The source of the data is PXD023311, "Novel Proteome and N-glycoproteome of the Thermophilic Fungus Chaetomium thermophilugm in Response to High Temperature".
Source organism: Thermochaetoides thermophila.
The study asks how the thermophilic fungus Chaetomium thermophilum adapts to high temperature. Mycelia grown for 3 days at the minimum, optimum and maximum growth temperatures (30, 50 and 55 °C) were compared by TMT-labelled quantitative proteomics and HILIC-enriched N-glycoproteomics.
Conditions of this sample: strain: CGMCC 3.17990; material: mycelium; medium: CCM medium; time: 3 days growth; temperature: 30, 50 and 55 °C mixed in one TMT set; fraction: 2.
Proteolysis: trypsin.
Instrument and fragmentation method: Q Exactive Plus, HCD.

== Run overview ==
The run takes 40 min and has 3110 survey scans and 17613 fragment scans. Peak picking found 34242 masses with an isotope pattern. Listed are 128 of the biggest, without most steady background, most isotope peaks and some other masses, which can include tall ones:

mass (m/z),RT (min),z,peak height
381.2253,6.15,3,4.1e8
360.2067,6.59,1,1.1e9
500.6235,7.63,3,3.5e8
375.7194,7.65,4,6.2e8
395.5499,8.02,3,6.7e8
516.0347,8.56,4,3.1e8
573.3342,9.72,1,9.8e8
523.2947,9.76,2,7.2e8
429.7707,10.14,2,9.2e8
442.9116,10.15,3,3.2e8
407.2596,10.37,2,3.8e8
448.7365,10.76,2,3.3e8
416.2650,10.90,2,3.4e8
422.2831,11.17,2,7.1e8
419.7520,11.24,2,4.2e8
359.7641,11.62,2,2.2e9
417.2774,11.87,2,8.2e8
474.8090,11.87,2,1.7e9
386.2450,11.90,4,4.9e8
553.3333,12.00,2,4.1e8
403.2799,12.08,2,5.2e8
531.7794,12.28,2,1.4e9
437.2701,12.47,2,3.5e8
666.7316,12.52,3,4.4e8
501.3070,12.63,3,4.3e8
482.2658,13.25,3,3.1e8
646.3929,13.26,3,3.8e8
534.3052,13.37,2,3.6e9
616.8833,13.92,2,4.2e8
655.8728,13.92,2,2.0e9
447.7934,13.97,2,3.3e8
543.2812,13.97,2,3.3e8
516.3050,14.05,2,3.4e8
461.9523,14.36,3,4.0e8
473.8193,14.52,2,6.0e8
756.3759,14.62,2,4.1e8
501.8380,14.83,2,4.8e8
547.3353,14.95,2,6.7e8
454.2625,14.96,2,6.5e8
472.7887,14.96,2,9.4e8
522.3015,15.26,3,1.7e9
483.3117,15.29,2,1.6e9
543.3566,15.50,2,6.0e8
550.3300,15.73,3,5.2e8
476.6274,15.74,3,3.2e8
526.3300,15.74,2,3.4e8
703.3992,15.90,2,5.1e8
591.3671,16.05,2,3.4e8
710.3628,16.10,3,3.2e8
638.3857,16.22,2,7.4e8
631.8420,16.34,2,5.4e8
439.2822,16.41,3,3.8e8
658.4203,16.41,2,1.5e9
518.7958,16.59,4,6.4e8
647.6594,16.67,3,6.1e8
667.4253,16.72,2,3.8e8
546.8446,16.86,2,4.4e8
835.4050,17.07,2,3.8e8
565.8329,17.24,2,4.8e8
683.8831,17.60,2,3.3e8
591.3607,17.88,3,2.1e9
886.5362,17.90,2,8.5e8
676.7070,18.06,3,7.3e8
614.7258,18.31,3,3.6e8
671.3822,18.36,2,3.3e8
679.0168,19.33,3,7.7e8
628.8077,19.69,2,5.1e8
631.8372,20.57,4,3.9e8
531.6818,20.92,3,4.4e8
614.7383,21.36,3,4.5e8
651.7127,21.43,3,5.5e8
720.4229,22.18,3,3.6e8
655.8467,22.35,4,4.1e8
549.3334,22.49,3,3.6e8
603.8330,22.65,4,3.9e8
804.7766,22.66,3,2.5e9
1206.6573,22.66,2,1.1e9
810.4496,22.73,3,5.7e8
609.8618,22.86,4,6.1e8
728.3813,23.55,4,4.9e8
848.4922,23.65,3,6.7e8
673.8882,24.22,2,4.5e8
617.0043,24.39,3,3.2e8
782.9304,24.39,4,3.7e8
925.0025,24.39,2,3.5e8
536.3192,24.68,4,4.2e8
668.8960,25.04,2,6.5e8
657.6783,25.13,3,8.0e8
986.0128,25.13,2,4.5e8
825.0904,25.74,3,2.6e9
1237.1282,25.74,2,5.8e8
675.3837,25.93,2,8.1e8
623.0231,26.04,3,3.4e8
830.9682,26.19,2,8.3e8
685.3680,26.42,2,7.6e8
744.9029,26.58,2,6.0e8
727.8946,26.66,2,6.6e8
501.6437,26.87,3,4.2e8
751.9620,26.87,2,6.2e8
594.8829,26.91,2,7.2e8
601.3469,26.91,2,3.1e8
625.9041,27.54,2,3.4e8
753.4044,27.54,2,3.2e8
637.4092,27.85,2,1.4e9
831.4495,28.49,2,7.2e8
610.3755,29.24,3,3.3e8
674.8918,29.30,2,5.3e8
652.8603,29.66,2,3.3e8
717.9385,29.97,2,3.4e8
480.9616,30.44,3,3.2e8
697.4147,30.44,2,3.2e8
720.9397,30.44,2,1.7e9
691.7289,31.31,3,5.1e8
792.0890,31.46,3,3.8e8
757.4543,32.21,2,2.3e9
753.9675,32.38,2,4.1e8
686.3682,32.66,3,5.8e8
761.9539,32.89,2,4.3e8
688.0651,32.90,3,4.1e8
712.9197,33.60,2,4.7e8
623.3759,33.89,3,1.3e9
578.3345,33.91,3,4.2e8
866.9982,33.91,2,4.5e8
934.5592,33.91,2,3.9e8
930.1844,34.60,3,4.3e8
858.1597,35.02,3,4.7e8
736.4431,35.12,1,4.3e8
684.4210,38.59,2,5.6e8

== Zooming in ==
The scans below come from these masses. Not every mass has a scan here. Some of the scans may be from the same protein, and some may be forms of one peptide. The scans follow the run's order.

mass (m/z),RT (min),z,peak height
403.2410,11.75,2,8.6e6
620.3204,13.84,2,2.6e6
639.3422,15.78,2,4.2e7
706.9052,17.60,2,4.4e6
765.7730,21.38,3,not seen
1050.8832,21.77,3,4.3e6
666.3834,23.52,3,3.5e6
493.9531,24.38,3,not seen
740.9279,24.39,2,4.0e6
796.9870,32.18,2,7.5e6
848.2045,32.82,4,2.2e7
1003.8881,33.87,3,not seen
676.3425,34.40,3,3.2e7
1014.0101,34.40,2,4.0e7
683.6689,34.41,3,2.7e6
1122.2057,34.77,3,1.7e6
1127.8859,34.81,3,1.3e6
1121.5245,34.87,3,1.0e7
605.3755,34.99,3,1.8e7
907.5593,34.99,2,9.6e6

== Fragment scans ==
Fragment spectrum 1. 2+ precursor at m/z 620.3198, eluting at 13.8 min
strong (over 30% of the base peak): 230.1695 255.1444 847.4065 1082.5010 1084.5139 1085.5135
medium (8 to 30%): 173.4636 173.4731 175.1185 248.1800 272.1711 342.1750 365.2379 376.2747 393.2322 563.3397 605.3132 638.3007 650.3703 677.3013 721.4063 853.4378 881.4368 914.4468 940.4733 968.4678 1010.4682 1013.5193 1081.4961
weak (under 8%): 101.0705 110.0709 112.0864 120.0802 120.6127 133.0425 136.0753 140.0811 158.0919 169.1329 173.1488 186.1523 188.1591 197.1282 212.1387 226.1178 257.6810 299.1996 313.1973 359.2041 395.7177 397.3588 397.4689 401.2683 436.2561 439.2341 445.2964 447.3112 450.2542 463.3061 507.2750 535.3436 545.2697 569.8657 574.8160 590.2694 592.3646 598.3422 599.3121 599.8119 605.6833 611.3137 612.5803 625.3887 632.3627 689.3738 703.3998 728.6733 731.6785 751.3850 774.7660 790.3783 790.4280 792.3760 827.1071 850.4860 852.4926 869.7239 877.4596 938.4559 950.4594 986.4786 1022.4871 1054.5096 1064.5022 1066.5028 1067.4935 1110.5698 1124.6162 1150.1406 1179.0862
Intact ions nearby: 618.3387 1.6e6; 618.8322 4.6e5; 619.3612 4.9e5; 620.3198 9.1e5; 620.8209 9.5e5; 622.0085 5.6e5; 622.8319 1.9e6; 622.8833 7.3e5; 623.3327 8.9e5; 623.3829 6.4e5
Sequences that fit: {"[TMT6plex]-YGLSAC[Carbamidomethyl]SPR": "near certain"}
Protein: Serine palmitoyltransferase 2-like protein (CTHT_0026500, G0S6K1, Chaetomium thermophilum)
Fragment annotation:
imm(R-NH3)	112.09
imm(C(cam))	133.04
imm(Y)	136.08
y1-NH3	158.09
y1	175.12
whole tag	230.17
y2-NH3	255.14
y2	272.17
y3-NH3	342.18
y3	359.20
a1	365.24
b1	393.23
b2	450.25
a3	535.34
b3	563.34
y5	590.27
parent-H2O 2+	611.31
b4-H2O	632.36
b4	650.37
y6	677.30
b5-H2O	703.40
b5	721.41
y7	790.38
y8	847.41
a6	853.44
b6	881.44
a7	940.47
b7-H2O	950.46
b7	968.47

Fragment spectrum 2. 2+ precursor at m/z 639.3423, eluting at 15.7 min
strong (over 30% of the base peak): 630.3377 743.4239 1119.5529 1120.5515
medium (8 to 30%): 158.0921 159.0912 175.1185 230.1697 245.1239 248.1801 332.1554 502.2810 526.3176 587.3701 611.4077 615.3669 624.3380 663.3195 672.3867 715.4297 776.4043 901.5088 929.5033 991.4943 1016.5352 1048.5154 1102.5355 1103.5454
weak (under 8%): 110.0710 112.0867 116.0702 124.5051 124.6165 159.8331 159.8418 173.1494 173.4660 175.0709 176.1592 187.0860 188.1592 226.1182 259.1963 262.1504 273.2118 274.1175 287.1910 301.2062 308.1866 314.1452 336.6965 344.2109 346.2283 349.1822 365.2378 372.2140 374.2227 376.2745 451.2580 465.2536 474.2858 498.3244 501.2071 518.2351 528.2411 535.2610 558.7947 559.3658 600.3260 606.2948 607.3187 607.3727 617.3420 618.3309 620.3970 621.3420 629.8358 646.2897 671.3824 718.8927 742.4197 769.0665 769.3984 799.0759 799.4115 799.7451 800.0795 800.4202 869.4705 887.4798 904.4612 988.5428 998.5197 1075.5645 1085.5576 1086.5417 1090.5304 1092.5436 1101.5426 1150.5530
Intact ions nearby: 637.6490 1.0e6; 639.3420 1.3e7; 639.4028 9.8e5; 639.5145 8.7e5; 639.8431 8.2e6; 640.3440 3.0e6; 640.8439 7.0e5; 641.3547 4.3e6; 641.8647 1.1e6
Sequences that fit: {"[TMT6plex]-GSQIGAWSSR": "near certain"}
Protein: pyridoxal 5'-phosphate synthase (CTHT_0032540, G0S578, Chaetomium thermophilum)
Fragment annotation:
imm(R-NH3)	112.09
y1-NH3	158.09
imm(W)	159.09
internal SS	175.07
y1	175.12
whole tag	230.17
y2-NH3	245.12
a1	259.20
y2	262.15
internal WS	274.12
b1	287.19
y3-NH3	332.16
a2	346.23
y3	349.18
b2	374.22
a3	474.29
b3	502.28
y4-NH3	518.24
y4	535.26
a4	587.37
y5	606.29
b4	615.37
parent-H2O 2+	630.34
y6-NH3	646.29
y6	663.32
b5	672.39
a6	715.43
b6	743.42
y7	776.40
a7	901.51
y8	904.46
b7	929.50
a8	988.54
y9	991.49
b8-H2O	998.52
b8	1016.54
b9-H2O	1085.56
b9-NH3	1086.54

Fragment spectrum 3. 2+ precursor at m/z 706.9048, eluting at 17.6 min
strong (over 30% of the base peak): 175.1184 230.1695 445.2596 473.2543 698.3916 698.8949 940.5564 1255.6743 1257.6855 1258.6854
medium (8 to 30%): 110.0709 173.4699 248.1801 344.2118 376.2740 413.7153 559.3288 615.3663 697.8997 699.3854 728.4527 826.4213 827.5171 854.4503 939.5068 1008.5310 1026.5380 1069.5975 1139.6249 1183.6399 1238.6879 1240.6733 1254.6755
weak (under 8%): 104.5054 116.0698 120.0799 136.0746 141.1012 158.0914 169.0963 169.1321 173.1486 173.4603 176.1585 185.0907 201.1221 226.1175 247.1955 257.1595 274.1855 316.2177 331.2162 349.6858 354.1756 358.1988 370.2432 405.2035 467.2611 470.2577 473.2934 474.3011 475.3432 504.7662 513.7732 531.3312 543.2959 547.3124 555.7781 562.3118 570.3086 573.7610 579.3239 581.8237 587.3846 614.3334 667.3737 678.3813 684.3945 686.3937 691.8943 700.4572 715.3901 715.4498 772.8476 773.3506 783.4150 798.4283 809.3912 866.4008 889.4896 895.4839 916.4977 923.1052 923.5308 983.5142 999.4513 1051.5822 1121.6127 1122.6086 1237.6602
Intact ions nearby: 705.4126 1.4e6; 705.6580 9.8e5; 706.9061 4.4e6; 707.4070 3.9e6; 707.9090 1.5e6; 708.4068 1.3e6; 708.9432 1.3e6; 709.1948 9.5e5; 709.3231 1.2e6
Sequences that fit: {"[TMT6plex]-NEPQQLSLVR": "near certain"}
Protein: Pre-mRNA-splicing factor PRP46 (CTHT_0008910, G0S066, Chaetomium thermophilum)
Fragment annotation:
y1-NH3	158.09
y1	175.12
internal LS	201.12
internal PQ	226.12
whole tag	230.17
y2-NH3	257.16
y2	274.19
a1	316.22
b1	344.21
internal PQQ	354.18
y3-NH3	370.24
a2	445.26
internal PQQL	467.26
b2	473.25
y4	474.30
b3	570.31
y5	587.38
internal PQQLSL	667.37
parent-H2O 2+	697.90
parent-NH3 2+	698.39
parent-NH3 2+ iso1	698.89
y6	715.45
a5	798.43
b5-NH3	809.39
b5	826.42
y8-NH3	923.53
b6	939.51
y8	940.56
b7-H2O	1008.53
b7	1026.54
y9-H2O	1051.58
y9	1069.60
b8-H2O	1121.61
b8-NH3	1122.61
b8	1139.62
b9	1238.69

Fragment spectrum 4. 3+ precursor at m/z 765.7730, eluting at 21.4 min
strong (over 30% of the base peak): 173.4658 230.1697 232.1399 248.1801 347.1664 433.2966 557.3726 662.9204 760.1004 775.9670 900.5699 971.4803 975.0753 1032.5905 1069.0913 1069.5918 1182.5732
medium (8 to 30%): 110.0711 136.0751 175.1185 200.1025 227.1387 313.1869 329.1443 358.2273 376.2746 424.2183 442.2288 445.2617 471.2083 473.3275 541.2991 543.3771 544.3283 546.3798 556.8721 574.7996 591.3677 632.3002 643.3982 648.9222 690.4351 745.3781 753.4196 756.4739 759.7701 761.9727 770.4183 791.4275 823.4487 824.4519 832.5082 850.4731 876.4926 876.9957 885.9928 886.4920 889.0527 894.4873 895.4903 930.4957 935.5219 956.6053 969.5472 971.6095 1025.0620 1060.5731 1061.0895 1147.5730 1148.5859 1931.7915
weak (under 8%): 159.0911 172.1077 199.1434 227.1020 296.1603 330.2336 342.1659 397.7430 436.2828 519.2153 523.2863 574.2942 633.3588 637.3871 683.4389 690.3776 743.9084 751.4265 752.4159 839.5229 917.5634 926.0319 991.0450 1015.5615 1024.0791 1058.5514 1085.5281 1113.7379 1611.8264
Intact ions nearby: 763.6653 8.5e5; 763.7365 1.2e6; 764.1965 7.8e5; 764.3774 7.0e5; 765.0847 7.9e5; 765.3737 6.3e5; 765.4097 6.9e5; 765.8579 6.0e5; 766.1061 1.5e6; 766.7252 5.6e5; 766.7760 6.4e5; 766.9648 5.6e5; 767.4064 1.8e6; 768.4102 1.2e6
Sequences that fit: {"[TMT6plex]-QSVVLK[TMT6plex]PNPEILGDDGR": "near certain"}
Protein: pyridoxal 5'-phosphate synthase (CTHT_0032540, G0S578, Chaetomium thermophilum)
Fragment annotation:
y1	175.12
internal VV	199.14
internal PE	227.10
whole tag	230.17
y2	232.14
a1	330.23
y3	347.17
b1	358.23
b2	445.26
y5	519.22
b3	544.33
b6 2+	557.37
y6	632.30
b4	643.40
b8 2+	662.92
y7	745.38
b5	756.47
parent-H2O 3+	759.77
parent-NH3 3+	760.10
y12 2+	770.42
b10 2+	775.97
b11 2+	832.51
y14 2+	876.49
y14 2+ iso1	877.00
b12 2+	889.05
b13 2+	917.56
y15 2+	926.03
y16 2+	969.55
y9	971.48
b14 2+	975.08
b15-NH3 2+	1024.08
b15 2+	1032.59
y10	1085.53
b6	1113.74
y11	1182.57

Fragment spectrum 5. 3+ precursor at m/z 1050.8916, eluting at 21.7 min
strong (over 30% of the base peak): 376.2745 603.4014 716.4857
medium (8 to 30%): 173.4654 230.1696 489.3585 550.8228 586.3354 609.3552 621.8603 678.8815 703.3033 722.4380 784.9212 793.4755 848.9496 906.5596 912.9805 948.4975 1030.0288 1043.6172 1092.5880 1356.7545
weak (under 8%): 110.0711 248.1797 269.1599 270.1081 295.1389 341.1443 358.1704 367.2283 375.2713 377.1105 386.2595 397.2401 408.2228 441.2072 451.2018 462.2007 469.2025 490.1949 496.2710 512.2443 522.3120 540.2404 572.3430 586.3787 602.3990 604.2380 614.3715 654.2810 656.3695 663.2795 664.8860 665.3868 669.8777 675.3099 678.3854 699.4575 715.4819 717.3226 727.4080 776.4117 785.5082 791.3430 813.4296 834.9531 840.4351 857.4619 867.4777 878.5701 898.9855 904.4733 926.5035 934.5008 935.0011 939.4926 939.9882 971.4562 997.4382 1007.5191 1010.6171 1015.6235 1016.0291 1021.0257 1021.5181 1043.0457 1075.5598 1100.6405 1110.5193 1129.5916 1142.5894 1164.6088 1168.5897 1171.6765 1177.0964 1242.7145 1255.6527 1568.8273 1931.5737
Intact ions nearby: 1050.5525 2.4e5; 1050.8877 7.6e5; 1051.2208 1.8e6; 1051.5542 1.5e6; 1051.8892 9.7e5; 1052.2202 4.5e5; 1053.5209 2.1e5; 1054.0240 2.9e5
Sequences that fit: no peptide assigned

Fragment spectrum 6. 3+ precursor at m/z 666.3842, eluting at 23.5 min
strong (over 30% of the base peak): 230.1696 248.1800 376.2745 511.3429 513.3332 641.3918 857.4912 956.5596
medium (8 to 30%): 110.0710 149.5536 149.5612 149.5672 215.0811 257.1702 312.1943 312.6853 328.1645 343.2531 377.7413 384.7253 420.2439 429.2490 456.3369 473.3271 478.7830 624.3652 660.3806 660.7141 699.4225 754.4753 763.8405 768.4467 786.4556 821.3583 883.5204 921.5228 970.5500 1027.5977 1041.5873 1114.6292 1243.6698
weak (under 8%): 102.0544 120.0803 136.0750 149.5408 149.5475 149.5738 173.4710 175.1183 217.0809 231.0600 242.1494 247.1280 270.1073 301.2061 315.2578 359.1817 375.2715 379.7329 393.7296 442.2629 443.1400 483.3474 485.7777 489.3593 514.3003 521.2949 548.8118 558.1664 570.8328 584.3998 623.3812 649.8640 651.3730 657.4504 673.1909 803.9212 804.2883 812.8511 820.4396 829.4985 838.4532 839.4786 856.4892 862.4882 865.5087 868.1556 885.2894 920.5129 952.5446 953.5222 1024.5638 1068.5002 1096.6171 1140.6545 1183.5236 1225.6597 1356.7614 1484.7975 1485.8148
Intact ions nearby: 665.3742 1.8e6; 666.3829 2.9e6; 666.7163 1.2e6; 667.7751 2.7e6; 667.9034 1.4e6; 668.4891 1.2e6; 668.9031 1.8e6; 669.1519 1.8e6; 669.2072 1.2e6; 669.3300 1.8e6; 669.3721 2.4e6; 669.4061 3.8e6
Sequences that fit: {"[TMT6plex]-LLQDSAVASELQHK[TMT6plex]": "near certain"}
Protein: MMS19 nucleotide excision repair protein (CTHT_0009200, G0S092, Chaetomium thermophilum)
Fragment annotation:
imm(E)	102.05
imm(H)	110.07
internal SE	217.08
whole tag	230.17
internal LQ	242.15
y2 2+	257.17
y3-NH3 2+	312.69
a1	315.26
b1	343.25
y1	376.27
y4 2+	377.74
y5 2+	442.26
b2	456.34
y6 2+	485.78
y2	513.33
y7 2+	521.29
y8 2+	570.83
b3	584.40
y3-H2O	623.38
y3-NH3	624.37
y3	641.39
y10 2+	649.86
parent-H2O 3+	660.38
parent-NH3 3+	660.71
b4	699.42
y4	754.48
b5-H2O	768.45
b5	786.46
a6	829.50
b6-H2O	839.48
b6	857.49
y5-H2O	865.51
y5	883.52
y6-H2O	952.54
y6-NH3	953.52
b7	956.56
y6	970.55
y7-NH3	1024.56
b8	1027.60
y7	1041.59
b9-H2O	1096.62
b9	1114.63
y8	1140.65
b10-H2O	1225.66
b10	1243.67
b11	1356.76

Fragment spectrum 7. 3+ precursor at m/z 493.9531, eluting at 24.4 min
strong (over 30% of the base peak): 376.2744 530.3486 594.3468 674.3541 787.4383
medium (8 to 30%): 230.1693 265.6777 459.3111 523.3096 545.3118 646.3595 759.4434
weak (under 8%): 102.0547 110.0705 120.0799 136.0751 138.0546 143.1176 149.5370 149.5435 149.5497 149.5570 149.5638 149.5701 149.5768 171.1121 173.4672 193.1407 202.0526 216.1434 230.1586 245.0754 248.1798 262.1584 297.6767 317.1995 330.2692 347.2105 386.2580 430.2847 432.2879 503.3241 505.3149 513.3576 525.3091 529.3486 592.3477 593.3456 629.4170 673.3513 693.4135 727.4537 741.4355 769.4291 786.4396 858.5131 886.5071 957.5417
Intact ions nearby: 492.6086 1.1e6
Sequences that fit: {"[TMT6plex]-SLDELVAM[Oxidation]K[TMT6plex]": "near certain"}
Protein: YAG7-like dimerisation domain-containing protein (CTHT_0006480, G0RYF2, Chaetomium thermophilum)
Fragment annotation:
imm(E)	102.05
internal VA-CO	143.12
internal VA	171.11
y2-CH4SO 2+	230.16
whole tag	230.17
internal DE	245.08
y2 2+	262.16
y3-CH4SO 2+	265.68
y3 2+	297.68
b1	317.20
y4 2+	347.21
y1	376.27
b2	430.28
y2-CH4SO	459.31
y2	523.31
y3-CH4SO	530.35
b3	545.31
y3	594.35
y4-CH4SO	629.42
a4	646.36
b4	674.35
y4	693.41
a5	759.44
b5-H2O	769.43
b5	787.44
a6	858.51
b6	886.51
b7	957.54

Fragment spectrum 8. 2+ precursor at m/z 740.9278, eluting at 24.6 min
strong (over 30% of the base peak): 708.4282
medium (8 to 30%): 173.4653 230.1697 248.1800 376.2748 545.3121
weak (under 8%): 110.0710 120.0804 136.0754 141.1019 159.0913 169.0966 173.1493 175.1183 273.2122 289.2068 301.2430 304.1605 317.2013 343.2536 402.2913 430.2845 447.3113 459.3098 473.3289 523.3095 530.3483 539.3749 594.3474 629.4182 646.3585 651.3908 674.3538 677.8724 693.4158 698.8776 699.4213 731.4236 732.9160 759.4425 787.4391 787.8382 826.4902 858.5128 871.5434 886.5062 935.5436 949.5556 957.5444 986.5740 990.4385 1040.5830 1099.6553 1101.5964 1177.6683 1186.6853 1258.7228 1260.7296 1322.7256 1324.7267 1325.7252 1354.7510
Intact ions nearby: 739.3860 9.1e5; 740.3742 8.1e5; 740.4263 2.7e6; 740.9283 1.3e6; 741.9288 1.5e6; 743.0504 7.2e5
Sequences that fit: {"[TMT6plex]-SLDELVAM[Oxidation]K[TMT6plex] picked at isotope +1": "near certain"}
Protein: YAG7-like dimerisation domain-containing protein (CTHT_0006480, G0RYF2, Chaetomium thermophilum)
Fragment annotation:
whole tag	230.17
a1	289.21
b1	317.20
y1	376.27
a2	402.29
b2	430.28
y2-CH4SO	459.31
y2	523.31
y3-CH4SO	530.35
b3	545.31
y3	594.35
y4-CH4SO	629.42
a4	646.36
b4	674.35
y4	693.42
parent-CH4SO 2+	708.43
parent-H2O 2+	731.42
a5	759.44
b5	787.44
a6	858.51
y6-CH4SO	871.54
b6	886.51
y6	935.54
b7	957.54
y7-CH4SO	986.57
b8-CH4SO	1040.58
y8-CH4SO	1099.66

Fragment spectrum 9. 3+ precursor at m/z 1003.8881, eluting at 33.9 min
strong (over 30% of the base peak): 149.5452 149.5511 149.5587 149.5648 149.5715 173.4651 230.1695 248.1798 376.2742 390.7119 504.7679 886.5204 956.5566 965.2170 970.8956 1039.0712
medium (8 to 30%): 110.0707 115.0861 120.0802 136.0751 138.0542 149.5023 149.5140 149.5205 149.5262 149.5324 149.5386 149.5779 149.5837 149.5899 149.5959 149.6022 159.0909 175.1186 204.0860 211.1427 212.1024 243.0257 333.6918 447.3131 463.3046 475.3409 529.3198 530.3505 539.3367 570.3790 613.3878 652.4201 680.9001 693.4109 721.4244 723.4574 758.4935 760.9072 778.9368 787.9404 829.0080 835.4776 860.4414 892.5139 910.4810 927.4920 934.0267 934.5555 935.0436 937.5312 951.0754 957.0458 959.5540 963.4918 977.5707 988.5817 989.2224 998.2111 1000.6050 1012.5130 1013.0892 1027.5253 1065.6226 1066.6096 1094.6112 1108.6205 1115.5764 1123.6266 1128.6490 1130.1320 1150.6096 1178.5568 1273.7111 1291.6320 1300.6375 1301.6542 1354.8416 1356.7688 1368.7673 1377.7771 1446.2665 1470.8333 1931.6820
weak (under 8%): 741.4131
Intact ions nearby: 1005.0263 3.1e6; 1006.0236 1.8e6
Sequences that fit: unknown

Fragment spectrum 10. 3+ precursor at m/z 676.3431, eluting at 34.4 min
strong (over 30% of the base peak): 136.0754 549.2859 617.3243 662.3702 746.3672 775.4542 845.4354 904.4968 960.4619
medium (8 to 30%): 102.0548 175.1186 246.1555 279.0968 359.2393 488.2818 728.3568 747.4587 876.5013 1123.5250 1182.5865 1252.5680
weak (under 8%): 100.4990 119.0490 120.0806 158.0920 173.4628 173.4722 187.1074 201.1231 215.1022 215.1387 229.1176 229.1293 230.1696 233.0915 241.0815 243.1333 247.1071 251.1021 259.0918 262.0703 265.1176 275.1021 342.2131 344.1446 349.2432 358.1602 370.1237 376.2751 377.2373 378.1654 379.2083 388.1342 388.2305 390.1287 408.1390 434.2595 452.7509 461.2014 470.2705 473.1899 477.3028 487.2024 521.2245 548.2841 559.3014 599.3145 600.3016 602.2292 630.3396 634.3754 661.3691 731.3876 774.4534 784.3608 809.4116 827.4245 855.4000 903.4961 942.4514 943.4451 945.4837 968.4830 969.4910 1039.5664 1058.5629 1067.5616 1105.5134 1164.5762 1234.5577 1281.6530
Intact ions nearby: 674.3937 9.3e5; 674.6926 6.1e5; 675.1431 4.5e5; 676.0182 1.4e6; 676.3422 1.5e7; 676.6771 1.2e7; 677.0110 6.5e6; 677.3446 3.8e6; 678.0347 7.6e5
Sequences that fit: {"[TMT6plex]-FGDLLEYDVEEEIAR": "near certain"}
Protein: Adenylosuccinate synthetase (CTHT_0026290, G0S6I0, Chaetomium thermophilum)
Fragment annotation:
imm(E)	102.05
imm(F)	120.08
imm(Y)	136.08
y1-NH3	158.09
y1	175.12
internal DV-CO	187.11
internal DL-CO	201.12
internal DV	215.10
internal LE-CO	215.14
internal DL	229.12
y2-NH3	229.13
whole tag	230.17
internal EE-H2O	241.08
internal LE	243.13
y2	246.16
internal YD-CO	251.10
internal EE	259.09
internal YD	279.10
y3-NH3	342.21
internal DVE	344.14
a1	349.24
internal VEE	358.16
y3	359.24
internal EEE-H2O	370.12
b1	377.24
internal YDV	378.17
internal EEE	388.13
internal EYD-H2O	390.13
internal EYD	408.14
b2	434.26
y4-H2O	470.27
internal DVEE	473.19
internal VEEE	487.20
y4	488.28
internal LEYD	521.22
b3	549.29
y5-H2O	599.31
y5-NH3	600.30
y5	617.32
a4	634.38
b4	662.37
y6-H2O	728.36
y6	746.37
a5	747.46
b5	775.45
y7-H2O	827.42
y7	845.44
a6	876.50
b6	904.50
y8-H2O	942.45
y8	960.46
a7	1039.57
b7	1067.56
y9-H2O	1105.51
y9	1123.53
b8-H2O	1164.58
b8	1182.59
y10-H2O	1234.56
y10	1252.57
b9	1281.65

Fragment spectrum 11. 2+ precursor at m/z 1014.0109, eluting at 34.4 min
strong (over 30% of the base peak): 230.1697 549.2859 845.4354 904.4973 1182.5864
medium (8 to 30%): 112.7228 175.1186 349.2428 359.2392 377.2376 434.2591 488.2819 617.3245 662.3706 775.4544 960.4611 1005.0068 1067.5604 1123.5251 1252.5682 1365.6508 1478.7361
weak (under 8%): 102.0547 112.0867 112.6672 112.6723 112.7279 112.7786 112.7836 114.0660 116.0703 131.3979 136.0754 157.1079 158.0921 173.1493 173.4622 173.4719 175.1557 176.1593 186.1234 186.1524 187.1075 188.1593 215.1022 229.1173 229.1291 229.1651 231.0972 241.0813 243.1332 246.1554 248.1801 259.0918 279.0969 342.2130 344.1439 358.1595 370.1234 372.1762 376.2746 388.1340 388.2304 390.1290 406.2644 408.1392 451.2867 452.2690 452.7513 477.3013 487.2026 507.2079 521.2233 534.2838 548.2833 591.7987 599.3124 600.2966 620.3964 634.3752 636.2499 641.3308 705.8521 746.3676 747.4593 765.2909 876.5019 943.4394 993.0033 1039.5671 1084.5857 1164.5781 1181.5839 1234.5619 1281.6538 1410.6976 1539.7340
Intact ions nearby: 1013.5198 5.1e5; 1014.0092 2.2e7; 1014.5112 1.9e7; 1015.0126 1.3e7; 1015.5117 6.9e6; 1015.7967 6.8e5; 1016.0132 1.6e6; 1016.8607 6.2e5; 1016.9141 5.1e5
The same neutral mass as scan 10, in a different charge state and at about the same time. The peaks in common include scan 10's y3, y4, y5, y6, y7, y8, y9 and y10.
Sequences that fit: {"[TMT6plex]-FGDLLEYDVEEEIAR": "near certain"}
Protein: Adenylosuccinate synthetase (CTHT_0026290, G0S6I0, Chaetomium thermophilum)
Fragment annotation:
imm(E)	102.05
imm(R-NH3)	112.09
imm(Y)	136.08
y1-H2O	157.11
y1-NH3	158.09
y1	175.12
internal DV-CO	187.11
internal DV	215.10
internal DL	229.12
y2-NH3	229.13
whole tag	230.17
internal EE-CO	231.10
internal EE-H2O	241.08
internal LE	243.13
y2	246.16
internal EE	259.09
internal YD	279.10
y3-NH3	342.21
internal DVE	344.14
a1	349.24
internal VEE	358.16
y3	359.24
internal EEE-H2O	370.12
internal EEI	372.18
b1	377.24
internal EEE	388.13
internal EYD-H2O	390.13
a2	406.26
internal EYD	408.14
b2	434.26
internal VEEE	487.20
y4	488.28
internal EYDV	507.21
internal LEYD	521.22
b3	549.29
y5-H2O	599.31
y5-NH3	600.30
y5	617.32
a4	634.38
b4	662.37
y6	746.37
a5	747.46
b5	775.45
y7	845.44
a6	876.50
b6	904.50
y8-NH3	943.44
y8	960.46
parent-H2O 2+	1005.01
a7	1039.57
b7	1067.56
y9	1123.53
b8-H2O	1164.58
b8	1182.59
y10-H2O	1234.56
y10	1252.57
b9	1281.65
y11	1365.65
b10	1410.70
y12	1478.74
b11	1539.73

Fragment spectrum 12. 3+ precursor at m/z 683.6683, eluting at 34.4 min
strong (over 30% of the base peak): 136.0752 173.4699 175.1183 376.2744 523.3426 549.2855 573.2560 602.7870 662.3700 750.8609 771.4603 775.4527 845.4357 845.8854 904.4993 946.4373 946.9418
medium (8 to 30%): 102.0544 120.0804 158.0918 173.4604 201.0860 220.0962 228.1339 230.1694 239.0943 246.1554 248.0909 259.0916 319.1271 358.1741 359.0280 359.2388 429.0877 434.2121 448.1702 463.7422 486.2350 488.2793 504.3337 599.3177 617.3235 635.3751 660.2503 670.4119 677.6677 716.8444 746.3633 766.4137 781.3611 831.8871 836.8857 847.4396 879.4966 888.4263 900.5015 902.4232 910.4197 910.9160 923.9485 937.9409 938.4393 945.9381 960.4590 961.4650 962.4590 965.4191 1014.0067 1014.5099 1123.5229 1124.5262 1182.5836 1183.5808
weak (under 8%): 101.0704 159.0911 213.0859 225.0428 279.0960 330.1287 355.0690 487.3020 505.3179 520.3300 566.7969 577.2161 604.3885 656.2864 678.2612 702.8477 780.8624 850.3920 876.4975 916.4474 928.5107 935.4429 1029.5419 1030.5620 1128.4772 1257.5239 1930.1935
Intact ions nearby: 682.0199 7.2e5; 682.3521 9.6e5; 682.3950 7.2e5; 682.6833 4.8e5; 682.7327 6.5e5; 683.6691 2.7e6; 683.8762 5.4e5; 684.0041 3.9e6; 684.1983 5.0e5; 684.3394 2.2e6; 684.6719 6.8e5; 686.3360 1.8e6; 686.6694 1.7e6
Against scan 10, this peptide measures about 21.98 Da heavier. The peaks in common include scan 10's b6, y1, y2, y3, y4, y5, y6 and y7.
Sequences that fit: {"[TMT6plex]-FGDLLEYDVEEEIAR + a sodium ion in place of a proton (+21.982 Da) (site open)": "very likely"}
Protein: Adenylosuccinate synthetase (CTHT_0026290, G0S6I0, Chaetomium thermophilum)
Fragment annotation:
imm(E)	102.05
imm(F)	120.08
imm(Y)	136.08
y1-NH3	158.09
y1	175.12
whole tag	230.17
y2	246.16
y3	359.24
y4	488.28
b3	549.29
y9 2+	573.26
y5-H2O	599.32
y5	617.32
b4	662.37
parent-H2O 3+	677.67
y6	746.36
y12 2+	750.86
b5	775.45
y14 2+	836.89
y7	845.44
a6	876.50
b6	904.50
y8-NH3	965.42
y9-NH3	1128.48
y10-NH3	1257.52

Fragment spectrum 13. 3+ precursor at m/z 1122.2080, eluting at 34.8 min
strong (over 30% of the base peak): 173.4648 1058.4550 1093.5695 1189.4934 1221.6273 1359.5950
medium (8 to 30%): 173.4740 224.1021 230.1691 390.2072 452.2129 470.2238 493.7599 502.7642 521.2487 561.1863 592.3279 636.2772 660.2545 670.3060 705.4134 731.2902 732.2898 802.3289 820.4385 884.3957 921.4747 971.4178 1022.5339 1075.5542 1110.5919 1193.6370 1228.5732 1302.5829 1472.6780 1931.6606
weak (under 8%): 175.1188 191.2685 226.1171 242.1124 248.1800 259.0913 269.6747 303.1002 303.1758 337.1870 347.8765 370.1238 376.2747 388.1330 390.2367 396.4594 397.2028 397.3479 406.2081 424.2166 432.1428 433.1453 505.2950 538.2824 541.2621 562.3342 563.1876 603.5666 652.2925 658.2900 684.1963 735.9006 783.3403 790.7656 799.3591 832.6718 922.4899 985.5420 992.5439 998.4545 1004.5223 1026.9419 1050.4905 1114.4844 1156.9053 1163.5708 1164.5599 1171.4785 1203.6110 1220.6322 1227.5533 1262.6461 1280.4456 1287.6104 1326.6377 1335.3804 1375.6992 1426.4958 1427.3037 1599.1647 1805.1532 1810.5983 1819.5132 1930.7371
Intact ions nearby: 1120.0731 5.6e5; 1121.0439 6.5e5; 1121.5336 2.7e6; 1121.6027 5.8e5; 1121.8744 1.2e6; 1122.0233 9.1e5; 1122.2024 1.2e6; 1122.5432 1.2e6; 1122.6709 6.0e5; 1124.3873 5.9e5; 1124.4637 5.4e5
Sequences that fit: {"[TMT6plex]-FQSLDTTAQPGSLDAELGIMSSTFDMSGAR picked at isotope +2": "near certain"}
Protein: Pre-mRNA-splicing factor PRP46 (CTHT_0008910, G0S066, Chaetomium thermophilum)
Fragment annotation:
y1	175.12
internal PGS-H2O	224.10
internal QP	226.12
whole tag	230.17
internal PGS	242.11
y3	303.18
y4	390.21
internal PGSLD	470.22
b2	505.30
y5	521.25
internal PGSLDA	541.26
b3	592.33
y6	636.28
b4	705.41
y7	783.34
b5	820.44
y8	884.40
b6	921.47
y9	971.42
b7-H2O	1004.52
b7	1022.53
y10	1058.46
b8-H2O	1075.55
b8	1093.57
y11-H2O	1171.48
y11	1189.49
a9	1193.64
b9-H2O	1203.61
b9	1221.63
y12	1302.58
y13	1359.60
b11	1375.70
y14	1472.68

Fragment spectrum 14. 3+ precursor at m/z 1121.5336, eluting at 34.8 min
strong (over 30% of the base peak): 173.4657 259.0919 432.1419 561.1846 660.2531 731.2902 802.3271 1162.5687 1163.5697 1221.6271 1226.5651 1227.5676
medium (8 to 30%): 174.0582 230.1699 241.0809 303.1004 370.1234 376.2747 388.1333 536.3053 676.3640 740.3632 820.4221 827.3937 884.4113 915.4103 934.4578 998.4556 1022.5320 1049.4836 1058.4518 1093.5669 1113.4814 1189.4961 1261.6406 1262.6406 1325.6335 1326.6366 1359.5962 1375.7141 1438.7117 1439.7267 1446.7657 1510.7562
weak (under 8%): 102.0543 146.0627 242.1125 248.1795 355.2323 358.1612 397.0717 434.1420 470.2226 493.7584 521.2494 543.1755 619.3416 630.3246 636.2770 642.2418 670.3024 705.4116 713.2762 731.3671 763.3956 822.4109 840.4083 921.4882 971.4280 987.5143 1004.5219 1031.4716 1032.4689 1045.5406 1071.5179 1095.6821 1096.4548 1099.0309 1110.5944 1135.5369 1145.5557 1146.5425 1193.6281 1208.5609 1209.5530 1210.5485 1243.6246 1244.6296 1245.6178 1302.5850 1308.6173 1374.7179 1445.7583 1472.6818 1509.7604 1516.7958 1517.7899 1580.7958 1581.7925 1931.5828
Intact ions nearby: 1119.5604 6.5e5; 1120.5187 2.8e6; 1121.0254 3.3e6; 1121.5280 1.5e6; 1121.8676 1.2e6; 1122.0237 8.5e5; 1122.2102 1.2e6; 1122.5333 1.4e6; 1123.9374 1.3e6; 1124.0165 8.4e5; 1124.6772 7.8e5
Sequences that fit: {"[TMT6plex]-FQSLDTTAQPGSLDAELGIMSSTFDMSGAR": "very likely"}
Protein: Pre-mRNA-splicing factor PRP46 (CTHT_0008910, G0S066, Chaetomium thermophilum)
Fragment annotation:
imm(E)	102.05
whole tag	230.17
y5	521.25
y6	636.28
b4	705.41
b6	921.49
y9	971.43
b7-H2O	1004.52
b7	1022.53
y10	1058.45
b8	1093.57
y22 2+	1135.54
y11	1189.50
a9	1193.63
b9	1221.63
y12	1302.59
y13	1359.60
b11	1375.71
y14	1472.68

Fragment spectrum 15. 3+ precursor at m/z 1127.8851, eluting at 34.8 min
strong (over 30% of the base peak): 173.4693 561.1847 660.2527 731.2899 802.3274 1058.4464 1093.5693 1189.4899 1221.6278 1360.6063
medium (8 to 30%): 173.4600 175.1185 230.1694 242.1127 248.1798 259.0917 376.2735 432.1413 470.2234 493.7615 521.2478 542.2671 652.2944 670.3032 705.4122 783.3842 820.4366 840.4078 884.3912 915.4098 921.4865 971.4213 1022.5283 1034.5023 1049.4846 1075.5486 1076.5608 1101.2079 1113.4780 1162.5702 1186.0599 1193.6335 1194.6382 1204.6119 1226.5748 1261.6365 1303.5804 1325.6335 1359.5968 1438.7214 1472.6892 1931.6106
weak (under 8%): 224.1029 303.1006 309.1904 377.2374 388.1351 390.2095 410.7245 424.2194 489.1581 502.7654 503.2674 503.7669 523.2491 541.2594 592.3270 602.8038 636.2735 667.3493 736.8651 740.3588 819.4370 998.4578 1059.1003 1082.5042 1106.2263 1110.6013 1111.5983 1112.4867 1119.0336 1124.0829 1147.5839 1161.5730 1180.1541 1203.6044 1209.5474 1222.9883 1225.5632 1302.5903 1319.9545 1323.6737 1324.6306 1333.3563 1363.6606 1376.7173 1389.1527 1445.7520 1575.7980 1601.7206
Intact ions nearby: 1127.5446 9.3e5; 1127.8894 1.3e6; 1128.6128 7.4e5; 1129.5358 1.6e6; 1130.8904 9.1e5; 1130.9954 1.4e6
Sequences that fit: {"[TMT6plex]-FQSLDTTAQP[Oxidation]GSLDAELGIMSSTFDMSGAR picked at isotope +3": "very likely"}
Protein: Pre-mRNA-splicing factor PRP46 (CTHT_0008910, G0S066, Chaetomium thermophilum)
Fragment annotation:
y1	175.12
whole tag	230.17
b1	377.24
y4	390.21
y5	521.25
b3	592.33
y6	636.27
b4	705.41
b5	820.44
y8	884.39
b6	921.49
y9	971.42
b7	1022.53
y10	1058.45
b8-H2O	1075.55
b8-H2O iso1	1076.56
b8	1093.57
y11	1189.49
a9	1193.63
a9 iso1	1194.64
b9-H2O	1203.60
b9-NH3	1204.61
b9	1221.63
y12	1302.59
y13	1359.60
y13 iso1	1360.61
y14	1472.69
y15	1601.72

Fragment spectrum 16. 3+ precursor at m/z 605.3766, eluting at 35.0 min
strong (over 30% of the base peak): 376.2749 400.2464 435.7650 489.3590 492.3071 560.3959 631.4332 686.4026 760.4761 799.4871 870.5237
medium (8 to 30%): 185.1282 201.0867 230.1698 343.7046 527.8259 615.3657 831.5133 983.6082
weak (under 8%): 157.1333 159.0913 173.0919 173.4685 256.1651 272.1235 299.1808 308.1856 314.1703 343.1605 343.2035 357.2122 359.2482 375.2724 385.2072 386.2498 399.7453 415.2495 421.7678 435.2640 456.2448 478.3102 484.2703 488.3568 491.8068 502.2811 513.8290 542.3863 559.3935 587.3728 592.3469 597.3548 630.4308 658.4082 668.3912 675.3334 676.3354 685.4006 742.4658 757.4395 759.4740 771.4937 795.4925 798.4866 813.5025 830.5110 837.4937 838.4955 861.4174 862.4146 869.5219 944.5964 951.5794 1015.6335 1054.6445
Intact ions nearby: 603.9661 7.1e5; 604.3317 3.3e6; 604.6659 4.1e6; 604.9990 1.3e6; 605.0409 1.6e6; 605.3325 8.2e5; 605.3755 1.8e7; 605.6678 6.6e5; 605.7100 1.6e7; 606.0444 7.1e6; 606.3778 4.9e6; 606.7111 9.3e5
Sequences that fit: {"[TMT6plex]-NASLAIALAEAALK[TMT6plex]": "near certain"}
Protein: Folylpolyglutamate synthase (CTHT_0073840, G0SHY7, Chaetomium thermophilum)
Fragment annotation:
internal LA-CO	157.13
internal AE-CO	173.09
internal LA	185.13
internal AE	201.09
whole tag	230.17
internal AIA	256.17
internal AEA	272.12
internal LAE	314.17
internal AEAA	343.16
y1-NH3	359.25
y1	376.27
internal ALAE	385.21
b2	415.25
b3-H2O	484.27
y2	489.36
b3	502.28
y3-H2O	542.39
y3	560.40
a4	587.37
b4-H2O	597.35
b4	615.37
y4	631.43
a5	658.41
b5-H2O	668.39
b5	686.40
y5-H2O	742.47
y5	760.48
a6	771.49
b6	799.49
y6-H2O	813.50
y6	831.51
b7	870.52
y7	944.60
b8	983.61
y8	1015.63
b9	1054.64

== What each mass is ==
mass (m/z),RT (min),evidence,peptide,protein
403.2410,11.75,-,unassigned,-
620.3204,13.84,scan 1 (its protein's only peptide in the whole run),[TMT6plex]-YGLSAC[Carbamidomethyl]SPR,Serine palmitoyltransferase 2-like protein (G0S6K1) (rests on one peptide)
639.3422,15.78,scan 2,[TMT6plex]-GSQIGAWSSR,pyridoxal 5'-phosphate synthase (G0S578)
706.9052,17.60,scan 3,[TMT6plex]-NEPQQLSLVR,Pre-mRNA-splicing factor PRP46 (G0S066)
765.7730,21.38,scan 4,[TMT6plex]-QSVVLK[TMT6plex]PNPEILGDDGR,pyridoxal 5'-phosphate synthase (G0S578)
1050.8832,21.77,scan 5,unassigned,-
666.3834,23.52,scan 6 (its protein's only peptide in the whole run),[TMT6plex]-LLQDSAVASELQHK[TMT6plex],MMS19 nucleotide excision repair protein (G0S092) (rests on one peptide)
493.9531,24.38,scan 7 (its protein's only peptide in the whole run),[TMT6plex]-SLDELVAM[Oxidation]K[TMT6plex],YAG7-like dimerisation domain-containing protein (G0RYF2) (rests on one peptide)
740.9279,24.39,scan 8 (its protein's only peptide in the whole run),[TMT6plex]-SLDELVAM[Oxidation]K[TMT6plex] picked at isotope +1,YAG7-like dimerisation domain-containing protein (G0RYF2) (rests on one peptide)
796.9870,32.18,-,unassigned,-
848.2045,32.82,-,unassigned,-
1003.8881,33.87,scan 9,unassigned,-
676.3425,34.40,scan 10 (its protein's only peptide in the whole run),[TMT6plex]-FGDLLEYDVEEEIAR,Adenylosuccinate synthetase (G0S6I0) (rests on one peptide)
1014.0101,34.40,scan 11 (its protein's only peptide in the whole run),[TMT6plex]-FGDLLEYDVEEEIAR,Adenylosuccinate synthetase (G0S6I0) (rests on one peptide)
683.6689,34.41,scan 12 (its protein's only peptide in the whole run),[TMT6plex]-FGDLLEYDVEEEIAR + a sodium ion in place of a proton (+21.982 Da) (site open),Adenylosuccinate synthetase (G0S6I0) (rests on one peptide)
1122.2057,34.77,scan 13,[TMT6plex]-FQSLDTTAQPGSLDAELGIMSSTFDMSGAR picked at isotope +2,Pre-mRNA-splicing factor PRP46 (G0S066)
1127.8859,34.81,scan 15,[TMT6plex]-FQSLDTTAQP[Oxidation]GSLDAELGIMSSTFDMSGAR picked at isotope +3,Pre-mRNA-splicing factor PRP46 (G0S066)
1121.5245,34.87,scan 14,[TMT6plex]-FQSLDTTAQPGSLDAELGIMSSTFDMSGAR,Pre-mRNA-splicing factor PRP46 (G0S066)
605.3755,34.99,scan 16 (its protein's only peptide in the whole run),[TMT6plex]-NASLAIALAEAALK[TMT6plex],Folylpolyglutamate synthase (G0SHY7) (rests on one peptide)
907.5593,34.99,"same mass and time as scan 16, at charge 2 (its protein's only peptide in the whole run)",[TMT6plex]-NASLAIALAEAALK[TMT6plex],Folylpolyglutamate synthase (G0SHY7) (rests on one peptide)

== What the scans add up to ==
- Scans 2 and 4: 2 peptides of pyridoxal 5'-phosphate synthase (CTHT_0032540, G0S578, Chaetomium thermophilum). These scans cover residues 171-197 of its 268 residues.
- Scans 3, 13, 14 and 15: 2 peptides of Pre-mRNA-splicing factor PRP46 (CTHT_0008910, G0S066, Chaetomium thermophilum). These scans cover residues 151-160 and 430-459 of its 496 residues.